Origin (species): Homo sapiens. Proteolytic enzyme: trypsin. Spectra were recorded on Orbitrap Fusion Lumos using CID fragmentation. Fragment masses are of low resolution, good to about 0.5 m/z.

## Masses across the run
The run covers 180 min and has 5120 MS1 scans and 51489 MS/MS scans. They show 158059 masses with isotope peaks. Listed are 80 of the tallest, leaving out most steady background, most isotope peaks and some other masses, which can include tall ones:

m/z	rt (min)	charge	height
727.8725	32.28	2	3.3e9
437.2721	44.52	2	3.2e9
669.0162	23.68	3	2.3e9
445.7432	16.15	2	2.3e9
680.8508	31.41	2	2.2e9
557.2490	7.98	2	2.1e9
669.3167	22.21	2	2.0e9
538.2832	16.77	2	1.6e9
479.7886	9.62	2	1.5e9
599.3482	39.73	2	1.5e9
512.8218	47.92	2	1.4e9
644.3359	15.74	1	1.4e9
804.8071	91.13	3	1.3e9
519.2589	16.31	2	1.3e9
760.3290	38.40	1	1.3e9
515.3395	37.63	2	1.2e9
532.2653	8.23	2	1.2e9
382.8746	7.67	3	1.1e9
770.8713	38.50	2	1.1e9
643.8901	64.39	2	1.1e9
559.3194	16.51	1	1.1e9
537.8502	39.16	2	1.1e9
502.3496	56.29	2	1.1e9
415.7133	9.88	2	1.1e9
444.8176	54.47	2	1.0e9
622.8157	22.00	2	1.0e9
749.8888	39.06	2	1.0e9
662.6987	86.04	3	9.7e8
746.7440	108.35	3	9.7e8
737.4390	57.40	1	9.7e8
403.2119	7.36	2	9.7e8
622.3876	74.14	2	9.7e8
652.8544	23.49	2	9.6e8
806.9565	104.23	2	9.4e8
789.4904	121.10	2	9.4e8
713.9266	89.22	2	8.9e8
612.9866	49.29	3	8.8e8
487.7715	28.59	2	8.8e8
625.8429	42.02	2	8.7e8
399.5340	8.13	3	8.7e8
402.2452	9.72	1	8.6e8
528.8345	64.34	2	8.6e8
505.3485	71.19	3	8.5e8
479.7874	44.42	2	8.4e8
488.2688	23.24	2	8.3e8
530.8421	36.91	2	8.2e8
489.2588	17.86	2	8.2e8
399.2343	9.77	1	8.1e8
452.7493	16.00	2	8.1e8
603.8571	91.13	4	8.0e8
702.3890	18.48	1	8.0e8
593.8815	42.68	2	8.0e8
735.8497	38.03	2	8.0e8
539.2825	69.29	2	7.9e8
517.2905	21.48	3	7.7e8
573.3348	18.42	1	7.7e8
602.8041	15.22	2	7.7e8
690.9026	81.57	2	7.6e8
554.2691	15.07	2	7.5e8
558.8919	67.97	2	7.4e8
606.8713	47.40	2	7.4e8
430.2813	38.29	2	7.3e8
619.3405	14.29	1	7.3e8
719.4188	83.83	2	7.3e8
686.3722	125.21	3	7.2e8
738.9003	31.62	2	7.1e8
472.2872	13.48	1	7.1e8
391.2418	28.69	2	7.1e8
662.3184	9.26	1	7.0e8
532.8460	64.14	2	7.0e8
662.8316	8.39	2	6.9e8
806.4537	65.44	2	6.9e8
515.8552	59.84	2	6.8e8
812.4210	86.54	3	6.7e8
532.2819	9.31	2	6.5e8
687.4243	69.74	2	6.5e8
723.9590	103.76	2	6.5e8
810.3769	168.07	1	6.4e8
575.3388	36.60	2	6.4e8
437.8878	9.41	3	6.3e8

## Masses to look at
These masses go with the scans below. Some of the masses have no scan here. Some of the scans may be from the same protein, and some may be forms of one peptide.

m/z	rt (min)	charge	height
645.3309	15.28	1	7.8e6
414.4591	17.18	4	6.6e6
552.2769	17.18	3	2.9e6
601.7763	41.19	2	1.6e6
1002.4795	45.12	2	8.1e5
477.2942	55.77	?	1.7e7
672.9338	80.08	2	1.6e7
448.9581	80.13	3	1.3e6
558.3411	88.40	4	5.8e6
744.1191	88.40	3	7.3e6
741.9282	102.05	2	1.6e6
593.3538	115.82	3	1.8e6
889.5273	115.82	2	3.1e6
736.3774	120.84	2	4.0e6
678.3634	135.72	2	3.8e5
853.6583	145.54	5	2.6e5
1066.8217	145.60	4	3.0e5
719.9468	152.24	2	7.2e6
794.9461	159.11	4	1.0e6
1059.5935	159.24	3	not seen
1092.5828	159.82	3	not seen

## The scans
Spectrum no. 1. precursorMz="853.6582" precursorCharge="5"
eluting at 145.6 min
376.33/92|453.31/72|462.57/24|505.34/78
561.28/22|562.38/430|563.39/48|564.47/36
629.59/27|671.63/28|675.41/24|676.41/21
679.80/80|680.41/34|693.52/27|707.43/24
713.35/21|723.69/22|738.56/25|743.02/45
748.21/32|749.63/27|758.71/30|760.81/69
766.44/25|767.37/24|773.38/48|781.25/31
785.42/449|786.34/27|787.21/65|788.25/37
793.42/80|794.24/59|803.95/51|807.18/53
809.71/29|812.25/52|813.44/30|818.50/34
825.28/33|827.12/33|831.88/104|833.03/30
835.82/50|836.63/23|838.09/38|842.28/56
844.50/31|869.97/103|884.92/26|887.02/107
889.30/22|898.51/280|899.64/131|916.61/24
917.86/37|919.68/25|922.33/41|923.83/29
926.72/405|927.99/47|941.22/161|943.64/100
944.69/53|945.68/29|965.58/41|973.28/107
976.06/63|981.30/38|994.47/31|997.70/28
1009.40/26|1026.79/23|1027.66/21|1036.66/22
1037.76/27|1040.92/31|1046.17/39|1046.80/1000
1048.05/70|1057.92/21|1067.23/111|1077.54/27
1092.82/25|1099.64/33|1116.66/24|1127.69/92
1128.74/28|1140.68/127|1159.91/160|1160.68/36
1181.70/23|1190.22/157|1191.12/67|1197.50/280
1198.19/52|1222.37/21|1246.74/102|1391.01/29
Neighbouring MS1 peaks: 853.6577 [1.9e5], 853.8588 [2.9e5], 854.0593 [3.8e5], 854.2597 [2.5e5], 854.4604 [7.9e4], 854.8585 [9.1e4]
Ranked matches:
#1 (tmt)-RTEEGISNEISQLESDDFVIC(cam)QK(tmt)PLELLGEK(tmt) - 0.99
Matched peaks: 376.33 = y1 | 505.34 = y2 | 562.38 = y3 | 563.39 = y3 isotope | 675.41 = y4 | 679.80 = b10++ | 785.42 = b5-NH3 | 786.34 = b5-NH3 isotope | 887.02 = y11++ | 898.51 = b6-NH3 | 899.64 = b6-NH3 isotope | 1046.80 = b23+++ | 1067.23 = b17++ | 1116.66 = b8 | 1127.69 = y8 | 1128.74 = y8 isotope | 1140.68 = b18++ | 1159.91 = b26+++ | 1190.22 = b19++ | 1197.50 = b27+++ | 1246.74 = b20++

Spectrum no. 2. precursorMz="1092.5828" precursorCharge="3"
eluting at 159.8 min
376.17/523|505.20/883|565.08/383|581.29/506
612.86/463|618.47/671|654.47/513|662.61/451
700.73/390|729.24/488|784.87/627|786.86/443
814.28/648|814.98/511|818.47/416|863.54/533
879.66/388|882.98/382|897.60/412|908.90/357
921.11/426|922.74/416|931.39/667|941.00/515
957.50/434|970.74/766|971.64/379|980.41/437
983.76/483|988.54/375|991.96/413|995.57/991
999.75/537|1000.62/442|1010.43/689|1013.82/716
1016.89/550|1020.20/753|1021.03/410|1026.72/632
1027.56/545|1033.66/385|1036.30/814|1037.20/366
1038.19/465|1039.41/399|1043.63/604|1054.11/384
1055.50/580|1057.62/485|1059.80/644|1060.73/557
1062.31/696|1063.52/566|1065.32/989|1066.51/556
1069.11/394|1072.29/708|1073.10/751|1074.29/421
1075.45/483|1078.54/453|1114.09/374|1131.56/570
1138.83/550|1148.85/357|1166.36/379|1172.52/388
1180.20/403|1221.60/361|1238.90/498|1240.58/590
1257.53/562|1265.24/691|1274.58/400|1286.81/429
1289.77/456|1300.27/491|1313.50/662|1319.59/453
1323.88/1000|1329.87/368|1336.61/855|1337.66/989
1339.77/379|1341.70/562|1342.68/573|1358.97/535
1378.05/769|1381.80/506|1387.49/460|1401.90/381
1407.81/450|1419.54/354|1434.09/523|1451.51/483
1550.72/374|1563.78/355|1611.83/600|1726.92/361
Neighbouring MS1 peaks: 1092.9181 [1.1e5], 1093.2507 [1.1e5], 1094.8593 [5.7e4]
Ranked matches:
#1 (tmt)-VISAALLEDTVGEVVDVNEC(cam)DLSIEK(tmt) - 0.90
Matched peaks: 376.17 = y1 | 505.20 = y2 | 618.47 = y3 | 814.28 = b14++ | 818.47 = y5 | 863.54 = b15++ | 897.60 = b7 | 921.11 = b16++ | 970.74 = b17++ | 1026.72 = b8 | 1172.52 = b20++ | 1329.87 = b23++ | 1336.61 = y9 | 1341.70 = b11 | 1342.68 = b11 isotope | 1550.72 = y11

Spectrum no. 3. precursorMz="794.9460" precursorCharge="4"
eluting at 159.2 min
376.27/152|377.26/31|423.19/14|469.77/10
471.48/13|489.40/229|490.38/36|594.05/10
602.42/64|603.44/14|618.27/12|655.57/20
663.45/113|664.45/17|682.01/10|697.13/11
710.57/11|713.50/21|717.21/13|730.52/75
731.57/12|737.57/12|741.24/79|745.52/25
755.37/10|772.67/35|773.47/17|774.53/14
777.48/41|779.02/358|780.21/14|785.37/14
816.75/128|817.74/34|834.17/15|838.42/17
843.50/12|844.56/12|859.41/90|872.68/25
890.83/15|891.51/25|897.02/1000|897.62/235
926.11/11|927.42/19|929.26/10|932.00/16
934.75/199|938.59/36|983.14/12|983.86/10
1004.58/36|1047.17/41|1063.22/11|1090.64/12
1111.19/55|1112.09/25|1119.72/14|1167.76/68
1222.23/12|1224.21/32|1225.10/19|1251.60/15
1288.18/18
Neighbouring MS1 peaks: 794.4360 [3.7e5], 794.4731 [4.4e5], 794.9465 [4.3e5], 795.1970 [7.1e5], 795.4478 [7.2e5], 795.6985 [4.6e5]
Ranked matches:
#1 (tmt)-MEYEWK(tmt)PDEQGLQQILQLLK(tmt) - 0.99
Matched peaks: 376.27 = y1 | 377.26 = y1 isotope | 489.40 = y2 | 602.42 = y3 | 603.44 = y3 isotope | 663.45 = b6++ or y9++ | 713.50 = y4-NH3 | 730.52 = y4 | 731.57 = y4 isotope | 897.62 = b10++ | 938.59 = y6-H2O | 1047.17 = b13++ | 1111.19 = b14++ | 1167.76 = b15++ | 1224.21 = b16++

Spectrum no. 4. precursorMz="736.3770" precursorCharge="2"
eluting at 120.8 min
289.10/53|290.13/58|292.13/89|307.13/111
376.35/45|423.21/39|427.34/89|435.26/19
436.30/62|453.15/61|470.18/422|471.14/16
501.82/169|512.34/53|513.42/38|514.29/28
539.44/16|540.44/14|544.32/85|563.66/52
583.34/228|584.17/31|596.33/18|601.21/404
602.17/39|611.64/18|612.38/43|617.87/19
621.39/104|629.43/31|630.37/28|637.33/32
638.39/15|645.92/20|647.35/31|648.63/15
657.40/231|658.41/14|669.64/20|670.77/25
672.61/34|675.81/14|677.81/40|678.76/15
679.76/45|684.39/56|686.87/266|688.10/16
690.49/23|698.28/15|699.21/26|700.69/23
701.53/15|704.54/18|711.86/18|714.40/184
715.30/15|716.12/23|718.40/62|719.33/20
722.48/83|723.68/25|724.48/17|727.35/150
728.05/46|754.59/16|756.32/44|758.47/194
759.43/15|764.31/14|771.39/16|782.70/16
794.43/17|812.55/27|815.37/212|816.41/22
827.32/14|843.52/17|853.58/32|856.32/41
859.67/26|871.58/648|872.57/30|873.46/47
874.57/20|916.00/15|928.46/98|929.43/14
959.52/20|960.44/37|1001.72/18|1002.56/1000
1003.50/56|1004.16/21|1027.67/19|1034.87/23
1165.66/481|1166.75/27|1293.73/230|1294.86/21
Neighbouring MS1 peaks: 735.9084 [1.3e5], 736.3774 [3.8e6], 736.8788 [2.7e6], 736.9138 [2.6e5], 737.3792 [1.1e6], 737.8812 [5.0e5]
Ranked matches:
#1 (tmt)-SNILTLMYQC(cam) - 0.99
Matched peaks: 290.13 = y2-NH3 | 307.13 = y2 | 453.15 = y3-NH3 | 470.18 = y3 | 471.14 = y3 isotope | 544.32 = b3 | 601.21 = y4 | 602.17 = y4 isotope | 629.43 = a4 | 657.40 = b4 | 658.41 = b4 isotope | 714.40 = y5 | 715.30 = y5 isotope | 727.35 = parent-H2O++ | 758.47 = b5 | 759.43 = b5 isotope | 815.37 = y6 | 816.41 = y6 isotope | 853.58 = b6-H2O | 871.58 = b6 | 872.57 = b6 isotope | 928.46 = y7 | 929.43 = y7 isotope | 1002.56 = b7 | 1003.50 = b7 isotope | 1165.66 = b8 | 1166.75 = b8 isotope | 1293.73 = b9 | 1294.86 = b9 isotope

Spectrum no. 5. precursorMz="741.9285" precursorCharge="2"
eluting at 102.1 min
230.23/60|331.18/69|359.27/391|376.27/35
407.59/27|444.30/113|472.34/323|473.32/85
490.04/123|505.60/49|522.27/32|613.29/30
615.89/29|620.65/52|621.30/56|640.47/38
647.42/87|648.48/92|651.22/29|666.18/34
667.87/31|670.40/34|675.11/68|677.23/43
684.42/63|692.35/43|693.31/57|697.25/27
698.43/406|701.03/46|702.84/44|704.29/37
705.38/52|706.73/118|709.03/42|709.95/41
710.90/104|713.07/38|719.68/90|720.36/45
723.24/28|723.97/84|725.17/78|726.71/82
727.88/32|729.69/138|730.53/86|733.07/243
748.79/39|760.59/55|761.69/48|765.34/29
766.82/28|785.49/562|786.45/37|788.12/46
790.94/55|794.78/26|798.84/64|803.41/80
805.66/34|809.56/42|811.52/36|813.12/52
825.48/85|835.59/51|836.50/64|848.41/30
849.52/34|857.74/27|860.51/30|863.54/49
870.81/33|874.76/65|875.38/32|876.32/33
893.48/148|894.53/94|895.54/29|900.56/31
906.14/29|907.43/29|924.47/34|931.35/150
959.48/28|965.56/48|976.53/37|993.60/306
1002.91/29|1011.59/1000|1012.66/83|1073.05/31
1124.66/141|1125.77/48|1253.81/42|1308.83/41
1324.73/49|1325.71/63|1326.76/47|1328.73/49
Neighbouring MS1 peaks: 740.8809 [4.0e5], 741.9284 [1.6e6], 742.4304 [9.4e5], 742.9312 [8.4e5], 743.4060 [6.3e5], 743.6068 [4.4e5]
Ranked matches:
#1 (tmt)-ELPEPVVPFAR - 0.99
Matched peaks: 331.18 = a1 | 359.27 = b1 | 376.27 = y3-NH3 | 444.30 = a2 | 472.34 = b2 | 698.43 = b4 | 733.07 = parent-H2O++ | 785.49 = y7 | 786.45 = y7 isotope | 993.60 = b7 | 1011.59 = y9 | 1012.66 = y9 isotope | 1124.66 = y10 | 1125.77 = y10 isotope | 1308.83 = b10

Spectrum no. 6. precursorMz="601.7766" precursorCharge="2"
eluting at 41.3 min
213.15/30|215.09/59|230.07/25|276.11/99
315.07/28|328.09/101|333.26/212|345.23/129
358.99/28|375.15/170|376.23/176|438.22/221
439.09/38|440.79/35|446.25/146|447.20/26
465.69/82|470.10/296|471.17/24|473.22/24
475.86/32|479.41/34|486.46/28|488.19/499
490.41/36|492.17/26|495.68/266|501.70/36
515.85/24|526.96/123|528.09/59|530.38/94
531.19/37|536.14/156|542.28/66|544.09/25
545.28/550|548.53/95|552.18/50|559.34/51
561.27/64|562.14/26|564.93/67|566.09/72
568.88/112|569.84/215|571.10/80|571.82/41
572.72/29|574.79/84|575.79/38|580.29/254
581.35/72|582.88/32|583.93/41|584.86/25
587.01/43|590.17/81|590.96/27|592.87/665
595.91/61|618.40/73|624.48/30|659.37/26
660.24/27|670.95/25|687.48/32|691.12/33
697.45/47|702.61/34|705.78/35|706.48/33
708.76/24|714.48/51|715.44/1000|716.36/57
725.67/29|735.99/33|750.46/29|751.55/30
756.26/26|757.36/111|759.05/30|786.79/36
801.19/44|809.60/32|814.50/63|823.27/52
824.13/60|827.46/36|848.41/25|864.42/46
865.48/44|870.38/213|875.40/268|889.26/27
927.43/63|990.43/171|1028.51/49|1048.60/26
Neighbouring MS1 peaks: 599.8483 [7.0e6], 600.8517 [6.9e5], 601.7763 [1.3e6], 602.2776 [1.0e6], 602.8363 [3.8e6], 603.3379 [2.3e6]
Ranked matches:
#1 (ac)-AVDC(cam)PGDLGTR - 0.99
Matched peaks: 213.15 = b2 | 276.11 = y2 | 328.09 = b3 | 333.26 = y3 | 438.22 = y8++ | 446.25 = y4 | 447.20 = y4 isotope | 470.10 = b4-H2O | 471.17 = b4-H2O isotope | 488.19 = b4 | 495.68 = y9++ | 545.28 = y10++ | 561.27 = y5 | 562.14 = y5 isotope | 592.87 = parent-H2O++ | 618.40 = y6 | 697.45 = y7-H2O | 715.44 = y7 | 716.36 = y7 isotope | 757.36 = b7 | 870.38 = b8 | 875.40 = y8 | 927.43 = b9 | 990.43 = y9 | 1028.51 = b10

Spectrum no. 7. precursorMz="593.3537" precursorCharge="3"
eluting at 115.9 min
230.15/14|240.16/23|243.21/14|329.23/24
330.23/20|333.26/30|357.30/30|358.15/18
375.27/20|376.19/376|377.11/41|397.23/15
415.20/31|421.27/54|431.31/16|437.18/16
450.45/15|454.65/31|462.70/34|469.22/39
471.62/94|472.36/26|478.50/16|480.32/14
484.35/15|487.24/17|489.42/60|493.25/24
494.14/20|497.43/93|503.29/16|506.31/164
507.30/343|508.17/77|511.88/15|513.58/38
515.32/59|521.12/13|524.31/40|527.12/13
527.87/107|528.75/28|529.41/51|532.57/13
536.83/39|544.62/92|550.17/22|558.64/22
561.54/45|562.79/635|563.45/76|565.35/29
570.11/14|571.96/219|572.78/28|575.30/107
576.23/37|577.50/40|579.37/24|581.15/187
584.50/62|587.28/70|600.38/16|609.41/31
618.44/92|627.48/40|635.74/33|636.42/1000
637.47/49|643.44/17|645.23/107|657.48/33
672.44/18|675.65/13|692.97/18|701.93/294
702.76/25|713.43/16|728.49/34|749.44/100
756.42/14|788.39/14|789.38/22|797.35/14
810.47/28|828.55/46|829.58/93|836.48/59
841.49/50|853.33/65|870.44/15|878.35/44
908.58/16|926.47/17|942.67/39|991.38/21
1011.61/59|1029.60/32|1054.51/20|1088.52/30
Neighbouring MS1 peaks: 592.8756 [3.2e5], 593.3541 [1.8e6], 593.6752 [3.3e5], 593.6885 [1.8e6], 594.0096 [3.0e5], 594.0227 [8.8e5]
Ranked matches:
#1 (tmt)-VALSQLTSLEMK(tmt) - 0.99
Matched peaks: 329.23 = b1 | 376.19 = y1 | 377.11 = y1 isotope | 469.22 = y6++ | 471.62 = b7++ | 506.31 = b8-H2O++ | 507.30 = y2 | 508.17 = y2 isotope | 562.79 = b9-H2O++ | 571.96 = b9++ | 581.15 = y8-H2O++ or y8-NH3++ | 618.44 = y3-H2O | 636.42 = y3 or b10++ | 701.93 = b11++ | 728.49 = b5 | 749.44 = y4 | 836.48 = y5 | 841.49 = b6 | 942.67 = b7 | 1029.60 = b8

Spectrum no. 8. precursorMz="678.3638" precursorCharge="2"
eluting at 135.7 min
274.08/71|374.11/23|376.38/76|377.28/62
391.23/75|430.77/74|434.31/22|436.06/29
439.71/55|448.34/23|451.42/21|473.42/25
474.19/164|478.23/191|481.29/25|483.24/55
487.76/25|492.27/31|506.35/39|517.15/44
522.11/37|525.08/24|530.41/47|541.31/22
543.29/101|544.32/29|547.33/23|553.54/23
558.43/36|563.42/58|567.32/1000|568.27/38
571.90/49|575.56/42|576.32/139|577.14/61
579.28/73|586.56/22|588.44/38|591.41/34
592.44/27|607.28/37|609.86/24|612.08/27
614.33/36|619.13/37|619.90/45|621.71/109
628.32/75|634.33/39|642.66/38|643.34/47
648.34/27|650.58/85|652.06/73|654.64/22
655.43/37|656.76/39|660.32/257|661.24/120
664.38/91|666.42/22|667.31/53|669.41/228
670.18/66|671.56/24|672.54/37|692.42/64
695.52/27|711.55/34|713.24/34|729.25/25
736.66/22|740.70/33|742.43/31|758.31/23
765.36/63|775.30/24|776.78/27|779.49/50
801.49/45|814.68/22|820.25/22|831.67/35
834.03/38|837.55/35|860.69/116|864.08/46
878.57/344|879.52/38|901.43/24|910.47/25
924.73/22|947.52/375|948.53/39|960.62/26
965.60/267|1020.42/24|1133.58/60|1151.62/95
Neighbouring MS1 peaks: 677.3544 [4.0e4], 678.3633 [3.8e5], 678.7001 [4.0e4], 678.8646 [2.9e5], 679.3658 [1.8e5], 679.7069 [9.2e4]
Ranked matches:
#1 (tmt)-YVVTSVSWW - 0.99
Matched peaks: 391.23 = y2 | 474.19 = b2-H2O | 478.23 = y3 | 492.27 = b2 | 563.42 = a3 | 591.41 = b3 | 664.38 = y5 | 669.41 = parent-H2O++ | 692.42 = b4 | 765.36 = y6 | 779.49 = b5 | 860.69 = b6-H2O | 878.57 = b6 | 879.52 = b6 isotope | 947.52 = b7-H2O | 948.53 = b7-H2O isotope | 965.60 = b7 | 1151.62 = b8

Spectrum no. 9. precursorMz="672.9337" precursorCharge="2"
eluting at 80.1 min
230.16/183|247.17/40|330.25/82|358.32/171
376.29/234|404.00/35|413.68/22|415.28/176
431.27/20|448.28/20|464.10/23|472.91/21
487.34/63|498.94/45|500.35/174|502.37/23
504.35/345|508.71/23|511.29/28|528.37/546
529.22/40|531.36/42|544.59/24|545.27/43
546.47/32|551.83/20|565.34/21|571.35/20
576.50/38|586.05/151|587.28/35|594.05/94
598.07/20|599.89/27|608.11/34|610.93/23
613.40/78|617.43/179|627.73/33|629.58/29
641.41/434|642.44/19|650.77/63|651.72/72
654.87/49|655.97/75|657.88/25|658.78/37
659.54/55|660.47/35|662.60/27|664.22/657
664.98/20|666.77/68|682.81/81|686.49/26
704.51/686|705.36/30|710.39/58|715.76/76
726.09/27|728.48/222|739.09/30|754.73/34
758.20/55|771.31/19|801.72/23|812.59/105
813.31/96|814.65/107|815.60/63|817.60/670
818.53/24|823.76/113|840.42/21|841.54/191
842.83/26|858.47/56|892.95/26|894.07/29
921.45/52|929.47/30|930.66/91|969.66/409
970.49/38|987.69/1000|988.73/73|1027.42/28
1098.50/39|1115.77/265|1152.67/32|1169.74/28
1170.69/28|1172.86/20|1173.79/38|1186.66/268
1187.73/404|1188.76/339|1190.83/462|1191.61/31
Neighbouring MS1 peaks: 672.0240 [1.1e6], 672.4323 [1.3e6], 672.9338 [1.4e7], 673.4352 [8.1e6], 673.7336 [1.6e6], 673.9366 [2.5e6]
Ranked matches:
#1 (tmt)-QGLLSLQK(tmt) - 0.99
Matched peaks: 330.25 = a1 | 358.32 = b1 or y1-H2O | 376.29 = y1 | 415.28 = b2 | 487.34 = y2-NH3 | 500.35 = a3 | 504.35 = y2 | 511.29 = b3-NH3 | 528.37 = b3 | 529.22 = b3 isotope | 617.43 = y3 | 641.41 = b4 | 642.44 = b4 isotope | 664.22 = parent-H2O++ | 686.49 = y4-H2O | 704.51 = y4 | 705.36 = y4 isotope | 710.39 = b5-H2O | 728.48 = b5 | 817.60 = y5 | 818.53 = y5 isotope | 841.54 = b6 | 930.66 = y6 | 969.66 = b7 | 970.49 = b7 isotope | 987.69 = y7 | 988.73 = y7 isotope

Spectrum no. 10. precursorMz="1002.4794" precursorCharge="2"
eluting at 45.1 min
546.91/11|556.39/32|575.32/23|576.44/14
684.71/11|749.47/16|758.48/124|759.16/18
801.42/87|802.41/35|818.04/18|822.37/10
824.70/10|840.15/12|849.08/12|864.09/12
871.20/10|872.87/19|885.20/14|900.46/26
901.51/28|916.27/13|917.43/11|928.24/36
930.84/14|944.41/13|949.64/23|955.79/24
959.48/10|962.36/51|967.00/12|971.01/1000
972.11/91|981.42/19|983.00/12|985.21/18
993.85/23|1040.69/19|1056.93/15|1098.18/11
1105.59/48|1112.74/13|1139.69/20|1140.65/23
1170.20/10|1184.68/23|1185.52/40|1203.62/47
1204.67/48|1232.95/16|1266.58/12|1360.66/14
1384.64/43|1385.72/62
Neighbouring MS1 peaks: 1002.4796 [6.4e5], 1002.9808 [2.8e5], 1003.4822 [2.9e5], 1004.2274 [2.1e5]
Ranked matches:
#1 (tmt)-M(ox)QDAENVAVPEAAEER - 0.90
Matched peaks: 575.32 = y5 | 801.42 = y7 | 900.46 = y8 | 1184.68 = y11 | 1185.52 = b9-H2O | 1203.62 = b9 | 1384.64 = y13

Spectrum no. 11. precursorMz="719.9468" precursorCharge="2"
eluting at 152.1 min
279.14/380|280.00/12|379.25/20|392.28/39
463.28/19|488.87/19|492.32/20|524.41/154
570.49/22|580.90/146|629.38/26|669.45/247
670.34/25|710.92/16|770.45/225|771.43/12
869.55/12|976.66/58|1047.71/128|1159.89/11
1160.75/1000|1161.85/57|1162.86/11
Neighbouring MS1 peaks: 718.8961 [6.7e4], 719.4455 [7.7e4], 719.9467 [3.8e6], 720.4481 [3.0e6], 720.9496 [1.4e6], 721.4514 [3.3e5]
Ranked matches: not identified

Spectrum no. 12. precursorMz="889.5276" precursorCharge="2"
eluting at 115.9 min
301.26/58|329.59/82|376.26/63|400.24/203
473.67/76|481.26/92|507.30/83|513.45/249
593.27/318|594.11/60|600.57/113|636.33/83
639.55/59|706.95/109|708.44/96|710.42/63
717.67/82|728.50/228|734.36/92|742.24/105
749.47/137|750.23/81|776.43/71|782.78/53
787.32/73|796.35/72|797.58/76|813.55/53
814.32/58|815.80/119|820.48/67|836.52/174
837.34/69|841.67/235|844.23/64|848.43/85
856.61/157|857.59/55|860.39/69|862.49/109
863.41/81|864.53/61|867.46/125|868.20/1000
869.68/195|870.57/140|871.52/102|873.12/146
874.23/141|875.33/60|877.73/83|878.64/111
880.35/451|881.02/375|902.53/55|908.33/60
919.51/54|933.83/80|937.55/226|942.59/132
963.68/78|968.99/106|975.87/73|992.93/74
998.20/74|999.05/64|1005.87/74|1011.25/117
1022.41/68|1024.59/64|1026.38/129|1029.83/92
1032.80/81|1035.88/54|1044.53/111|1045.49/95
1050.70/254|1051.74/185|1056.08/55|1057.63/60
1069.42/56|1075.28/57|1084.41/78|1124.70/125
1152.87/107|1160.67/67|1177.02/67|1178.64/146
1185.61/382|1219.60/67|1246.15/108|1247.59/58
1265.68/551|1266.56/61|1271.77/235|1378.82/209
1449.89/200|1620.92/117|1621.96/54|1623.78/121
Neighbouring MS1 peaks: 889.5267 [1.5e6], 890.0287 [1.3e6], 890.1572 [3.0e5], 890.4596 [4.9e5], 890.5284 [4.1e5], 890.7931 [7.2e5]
Same neutral mass as scan 7, at another charge and at about the same time. The peaks in common include that scan's b5, b6, b7, y1, y2, y4 and y5.
Ranked matches:
#1 (tmt)-VALSQLTSLEMK(tmt) - 0.99
Matched peaks: 301.26 = a1 | 376.26 = y1 | 400.24 = b2 | 507.30 = y2 | 513.45 = b3 | 636.33 = y3 | 710.42 = b5-H2O | 728.50 = b5 | 749.47 = y4 | 813.55 = a6 | 836.52 = y5 | 837.34 = y5 isotope | 841.67 = b6 | 880.35 = parent-H2O++ | 919.51 = y6-H2O | 937.55 = y6 | 942.59 = b7 | 1050.70 = y7 | 1051.74 = y7 isotope | 1124.70 = b9-H2O | 1160.67 = y8-H2O | 1178.64 = y8 | 1265.68 = y9 | 1266.56 = y9 isotope | 1271.77 = b10 | 1378.82 = y10 | 1449.89 = y11

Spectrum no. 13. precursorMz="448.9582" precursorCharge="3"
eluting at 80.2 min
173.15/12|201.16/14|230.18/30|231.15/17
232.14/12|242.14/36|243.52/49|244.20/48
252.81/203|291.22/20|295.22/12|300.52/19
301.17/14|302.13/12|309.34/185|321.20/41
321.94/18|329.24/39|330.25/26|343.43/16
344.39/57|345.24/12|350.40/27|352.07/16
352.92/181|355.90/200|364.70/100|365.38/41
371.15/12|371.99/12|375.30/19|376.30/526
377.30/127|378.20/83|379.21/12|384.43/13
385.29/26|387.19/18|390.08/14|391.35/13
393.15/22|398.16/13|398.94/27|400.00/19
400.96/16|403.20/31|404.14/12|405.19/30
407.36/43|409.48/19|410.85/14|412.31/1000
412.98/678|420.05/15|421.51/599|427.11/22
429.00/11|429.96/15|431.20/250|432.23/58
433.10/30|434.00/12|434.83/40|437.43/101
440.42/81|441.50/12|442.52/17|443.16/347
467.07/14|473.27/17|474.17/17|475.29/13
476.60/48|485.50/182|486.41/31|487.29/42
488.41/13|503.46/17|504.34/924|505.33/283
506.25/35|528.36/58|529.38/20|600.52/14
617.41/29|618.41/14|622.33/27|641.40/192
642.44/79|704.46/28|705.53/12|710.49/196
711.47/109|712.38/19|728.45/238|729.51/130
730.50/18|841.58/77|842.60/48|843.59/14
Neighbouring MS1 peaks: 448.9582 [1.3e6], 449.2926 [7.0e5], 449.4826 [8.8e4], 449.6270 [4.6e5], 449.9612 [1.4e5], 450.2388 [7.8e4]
The same neutral mass as scan 9, at another charge and at about the same time. Recurring here: scan 9's b3, b4, b5, b6, y1, y2, y3 and y4.
Ranked matches:
#1 (tmt)-QGLLSLQK(tmt) - 0.99
Matched peaks: 252.81 = y2++ | 309.34 = y3++ | 321.20 = b4++ | 352.92 = y4++ | 355.90 = b5-H2O++ | 364.70 = b5++ | 376.30 = y1 | 377.30 = y1 isotope | 412.31 = b6-H2O++ | 421.51 = b6++ | 443.16 = parent-H2O+++ | 485.50 = b7++ or y7-H2O++ | 487.29 = y2-NH3 | 488.41 = y2-NH3 isotope | 504.34 = y2 | 505.33 = y2 isotope | 528.36 = b3 | 529.38 = b3 isotope | 617.41 = y3 | 618.41 = y3 isotope | 641.40 = b4 | 642.44 = b4 isotope | 704.46 = y4 | 705.53 = y4 isotope | 710.49 = b5-H2O | 711.47 = b5-H2O isotope | 728.45 = b5 | 729.51 = b5 isotope | 841.58 = b6 | 842.60 = b6 isotope

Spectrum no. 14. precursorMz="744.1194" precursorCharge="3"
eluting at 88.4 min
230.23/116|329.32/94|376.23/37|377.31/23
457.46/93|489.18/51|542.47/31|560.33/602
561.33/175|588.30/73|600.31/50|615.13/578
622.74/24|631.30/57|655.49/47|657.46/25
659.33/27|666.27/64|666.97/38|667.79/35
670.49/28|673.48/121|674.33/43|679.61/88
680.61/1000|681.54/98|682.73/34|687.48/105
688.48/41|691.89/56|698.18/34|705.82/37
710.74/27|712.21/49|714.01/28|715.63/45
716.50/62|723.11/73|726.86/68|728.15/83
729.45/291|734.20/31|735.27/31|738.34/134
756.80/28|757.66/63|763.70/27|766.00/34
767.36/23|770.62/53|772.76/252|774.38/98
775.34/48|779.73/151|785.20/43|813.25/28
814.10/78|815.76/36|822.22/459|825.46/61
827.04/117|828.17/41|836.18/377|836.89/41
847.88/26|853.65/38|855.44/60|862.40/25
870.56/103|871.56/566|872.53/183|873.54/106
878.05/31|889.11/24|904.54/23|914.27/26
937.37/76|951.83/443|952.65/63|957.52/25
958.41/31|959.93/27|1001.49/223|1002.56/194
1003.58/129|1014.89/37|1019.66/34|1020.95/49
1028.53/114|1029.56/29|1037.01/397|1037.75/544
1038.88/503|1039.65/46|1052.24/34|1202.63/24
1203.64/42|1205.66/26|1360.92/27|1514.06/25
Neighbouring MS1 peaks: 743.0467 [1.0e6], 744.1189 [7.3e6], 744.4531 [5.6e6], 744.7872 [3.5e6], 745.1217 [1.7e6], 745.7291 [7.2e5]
Ranked matches:
#1 (tmt)-VC(cam)VVSVEK(tmt)PTLPSK(tmt) - 0.99
Matched peaks: 329.32 = b1 | 376.23 = y1 | 560.33 = y3 or a3 | 588.30 = b3 | 615.13 = y7++ | 655.49 = y4-H2O | 673.48 = y4 | 674.33 = y4 isotope | 679.61 = y8++ | 680.61 = b8++ | 687.48 = b4 | 688.48 = b4 isotope | 738.34 = parent-H2O+++ | 772.76 = y10++ | 774.38 = b5 or y5 | 779.73 = b10++ | 822.22 = y11++ | 827.04 = b11-H2O++ | 836.18 = b11++ | 853.65 = y6-H2O | 871.56 = y6 | 872.53 = y6 isotope | 951.83 = y13++

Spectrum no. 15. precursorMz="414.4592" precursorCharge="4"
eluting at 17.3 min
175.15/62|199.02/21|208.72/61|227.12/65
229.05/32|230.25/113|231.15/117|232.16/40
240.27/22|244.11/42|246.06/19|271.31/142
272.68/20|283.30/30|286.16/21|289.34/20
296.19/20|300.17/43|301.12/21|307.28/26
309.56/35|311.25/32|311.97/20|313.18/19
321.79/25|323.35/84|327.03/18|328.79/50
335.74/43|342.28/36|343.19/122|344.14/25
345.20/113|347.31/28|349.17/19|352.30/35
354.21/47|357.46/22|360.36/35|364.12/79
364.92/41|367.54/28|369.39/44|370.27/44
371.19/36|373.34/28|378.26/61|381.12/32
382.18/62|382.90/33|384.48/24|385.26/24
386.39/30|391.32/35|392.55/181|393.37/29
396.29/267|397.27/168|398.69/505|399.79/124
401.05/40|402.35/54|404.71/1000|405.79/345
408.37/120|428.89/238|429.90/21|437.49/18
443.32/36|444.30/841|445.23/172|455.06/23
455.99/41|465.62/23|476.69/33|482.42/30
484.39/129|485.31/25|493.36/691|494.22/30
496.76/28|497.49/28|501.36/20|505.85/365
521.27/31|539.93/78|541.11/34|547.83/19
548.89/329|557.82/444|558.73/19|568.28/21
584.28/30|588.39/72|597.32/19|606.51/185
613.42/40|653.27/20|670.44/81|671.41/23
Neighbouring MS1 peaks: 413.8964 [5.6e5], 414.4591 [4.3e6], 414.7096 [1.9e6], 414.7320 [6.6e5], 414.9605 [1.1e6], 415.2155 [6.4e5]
Ranked matches:
#1 (tmt)-DVPEEQEHMRR - 0.99
Matched peaks: 175.15 = y1 | 271.31 = b3++ | 345.20 = b1 | 404.71 = y9+++ | 428.89 = y6++ | 444.30 = b2 | 445.23 = b2 isotope | 484.39 = y7-H2O++ | 493.36 = y7++ | 557.82 = y8++ | 606.51 = y9++ | 670.44 = b4 | 671.41 = b4 isotope

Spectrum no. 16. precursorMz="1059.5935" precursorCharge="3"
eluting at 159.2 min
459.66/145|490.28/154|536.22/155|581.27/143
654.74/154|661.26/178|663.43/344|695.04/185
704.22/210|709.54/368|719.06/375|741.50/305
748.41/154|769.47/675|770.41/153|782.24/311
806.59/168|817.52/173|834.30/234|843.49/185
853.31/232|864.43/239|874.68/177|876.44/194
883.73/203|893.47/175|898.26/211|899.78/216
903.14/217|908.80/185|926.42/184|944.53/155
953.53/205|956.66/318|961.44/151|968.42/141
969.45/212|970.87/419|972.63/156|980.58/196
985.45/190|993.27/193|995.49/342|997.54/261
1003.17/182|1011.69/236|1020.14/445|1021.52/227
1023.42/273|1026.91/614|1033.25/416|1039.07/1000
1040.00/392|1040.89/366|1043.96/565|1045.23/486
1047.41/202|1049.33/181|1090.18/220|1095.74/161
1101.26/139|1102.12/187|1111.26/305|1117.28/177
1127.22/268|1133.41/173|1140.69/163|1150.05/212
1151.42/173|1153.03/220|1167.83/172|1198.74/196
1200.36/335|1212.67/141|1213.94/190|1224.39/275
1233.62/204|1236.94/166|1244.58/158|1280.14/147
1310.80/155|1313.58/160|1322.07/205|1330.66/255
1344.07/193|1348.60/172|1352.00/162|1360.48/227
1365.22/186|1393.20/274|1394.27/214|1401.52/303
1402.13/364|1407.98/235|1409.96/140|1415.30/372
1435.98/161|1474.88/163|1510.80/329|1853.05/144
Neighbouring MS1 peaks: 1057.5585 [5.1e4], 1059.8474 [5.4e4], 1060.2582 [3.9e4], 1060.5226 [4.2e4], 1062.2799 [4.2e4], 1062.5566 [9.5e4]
Same neutral mass as scan 3, at another charge and at about the same time. Recurring here: that scan's b13++, b14++, b15++ and b16++.
Ranked matches:
#1 (tmt)-MEYEWK(tmt)PDEQGLQQILQLLK(tmt) - 0.98
Matched peaks: 490.28 = b2 | 663.43 = b6++ or y9++ | 769.47 = b8++ | 782.24 = b4 | 843.49 = y5 | 898.26 = b10++ | 926.42 = b11++ or y14++ | 956.66 = y6 | 968.42 = b5 | 1047.41 = b13++ | 1102.12 = b14-H2O++ | 1111.26 = b14++ | 1167.83 = b15++ | 1212.67 = y8 | 1224.39 = b16++ | 1401.52 = b19++ | 1510.80 = y11

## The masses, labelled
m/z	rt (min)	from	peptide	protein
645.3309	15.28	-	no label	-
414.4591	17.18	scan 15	(tmt)-DVPEEQEHMRR	AGPAT5
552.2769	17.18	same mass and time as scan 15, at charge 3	(tmt)-DVPEEQEHMRR	AGPAT5
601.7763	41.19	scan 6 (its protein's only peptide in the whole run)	(ac)-AVDC(cam)PGDLGTR	PALS1 (rests on one peptide)
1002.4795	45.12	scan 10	(tmt)-M(ox)QDAENVAVPEAAEER	EIF3B
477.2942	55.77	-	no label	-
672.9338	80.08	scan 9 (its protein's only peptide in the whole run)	(tmt)-QGLLSLQK(tmt)	TUBGCP2 (rests on one peptide)
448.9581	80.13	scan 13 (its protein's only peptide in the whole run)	(tmt)-QGLLSLQK(tmt)	TUBGCP2 (rests on one peptide)
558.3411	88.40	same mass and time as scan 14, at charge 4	(tmt)-VC(cam)VVSVEK(tmt)PTLPSK(tmt)	POLRMT
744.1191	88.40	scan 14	(tmt)-VC(cam)VVSVEK(tmt)PTLPSK(tmt)	POLRMT
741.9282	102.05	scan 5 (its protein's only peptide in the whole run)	(tmt)-ELPEPVVPFAR	ARHGAP22 (rests on one peptide)
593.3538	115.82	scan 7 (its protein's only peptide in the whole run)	(tmt)-VALSQLTSLEMK(tmt)	POMK (rests on one peptide)
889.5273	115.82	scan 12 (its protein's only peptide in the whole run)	(tmt)-VALSQLTSLEMK(tmt)	POMK (rests on one peptide)
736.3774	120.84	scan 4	(tmt)-SNILTLMYQC(cam)	TNPO1
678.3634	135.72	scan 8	(tmt)-YVVTSVSWW	EIF3B
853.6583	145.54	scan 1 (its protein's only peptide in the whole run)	(tmt)-RTEEGISNEISQLESDDFVIC(cam)QK(tmt)PLELLGEK(tmt)	HPS3 (rests on one peptide)
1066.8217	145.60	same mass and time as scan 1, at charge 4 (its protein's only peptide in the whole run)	(tmt)-RTEEGISNEISQLESDDFVIC(cam)QK(tmt)PLELLGEK(tmt)	HPS3 (rests on one peptide)
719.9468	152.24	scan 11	no label	-
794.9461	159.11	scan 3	(tmt)-MEYEWK(tmt)PDEQGLQQILQLLK(tmt)	TNPO1
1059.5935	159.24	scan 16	(tmt)-MEYEWK(tmt)PDEQGLQQILQLLK(tmt)	TNPO1
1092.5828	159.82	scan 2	(tmt)-VISAALLEDTVGEVVDVNEC(cam)DLSIEK(tmt)	CAMSAP1

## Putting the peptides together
- Scans 3, 4 and 16: 2 peptides of Transportin-1 (TNPO1, Q92973). These scans cover residues 9-28 and 674-683 of its 898 residues.
- Scans 8 and 10: 2 peptides of Eukaryotic translation initiation factor 3 subunit B (EIF3B, P55884). These scans cover residues 1-16 and 665-673 of its 814 residues.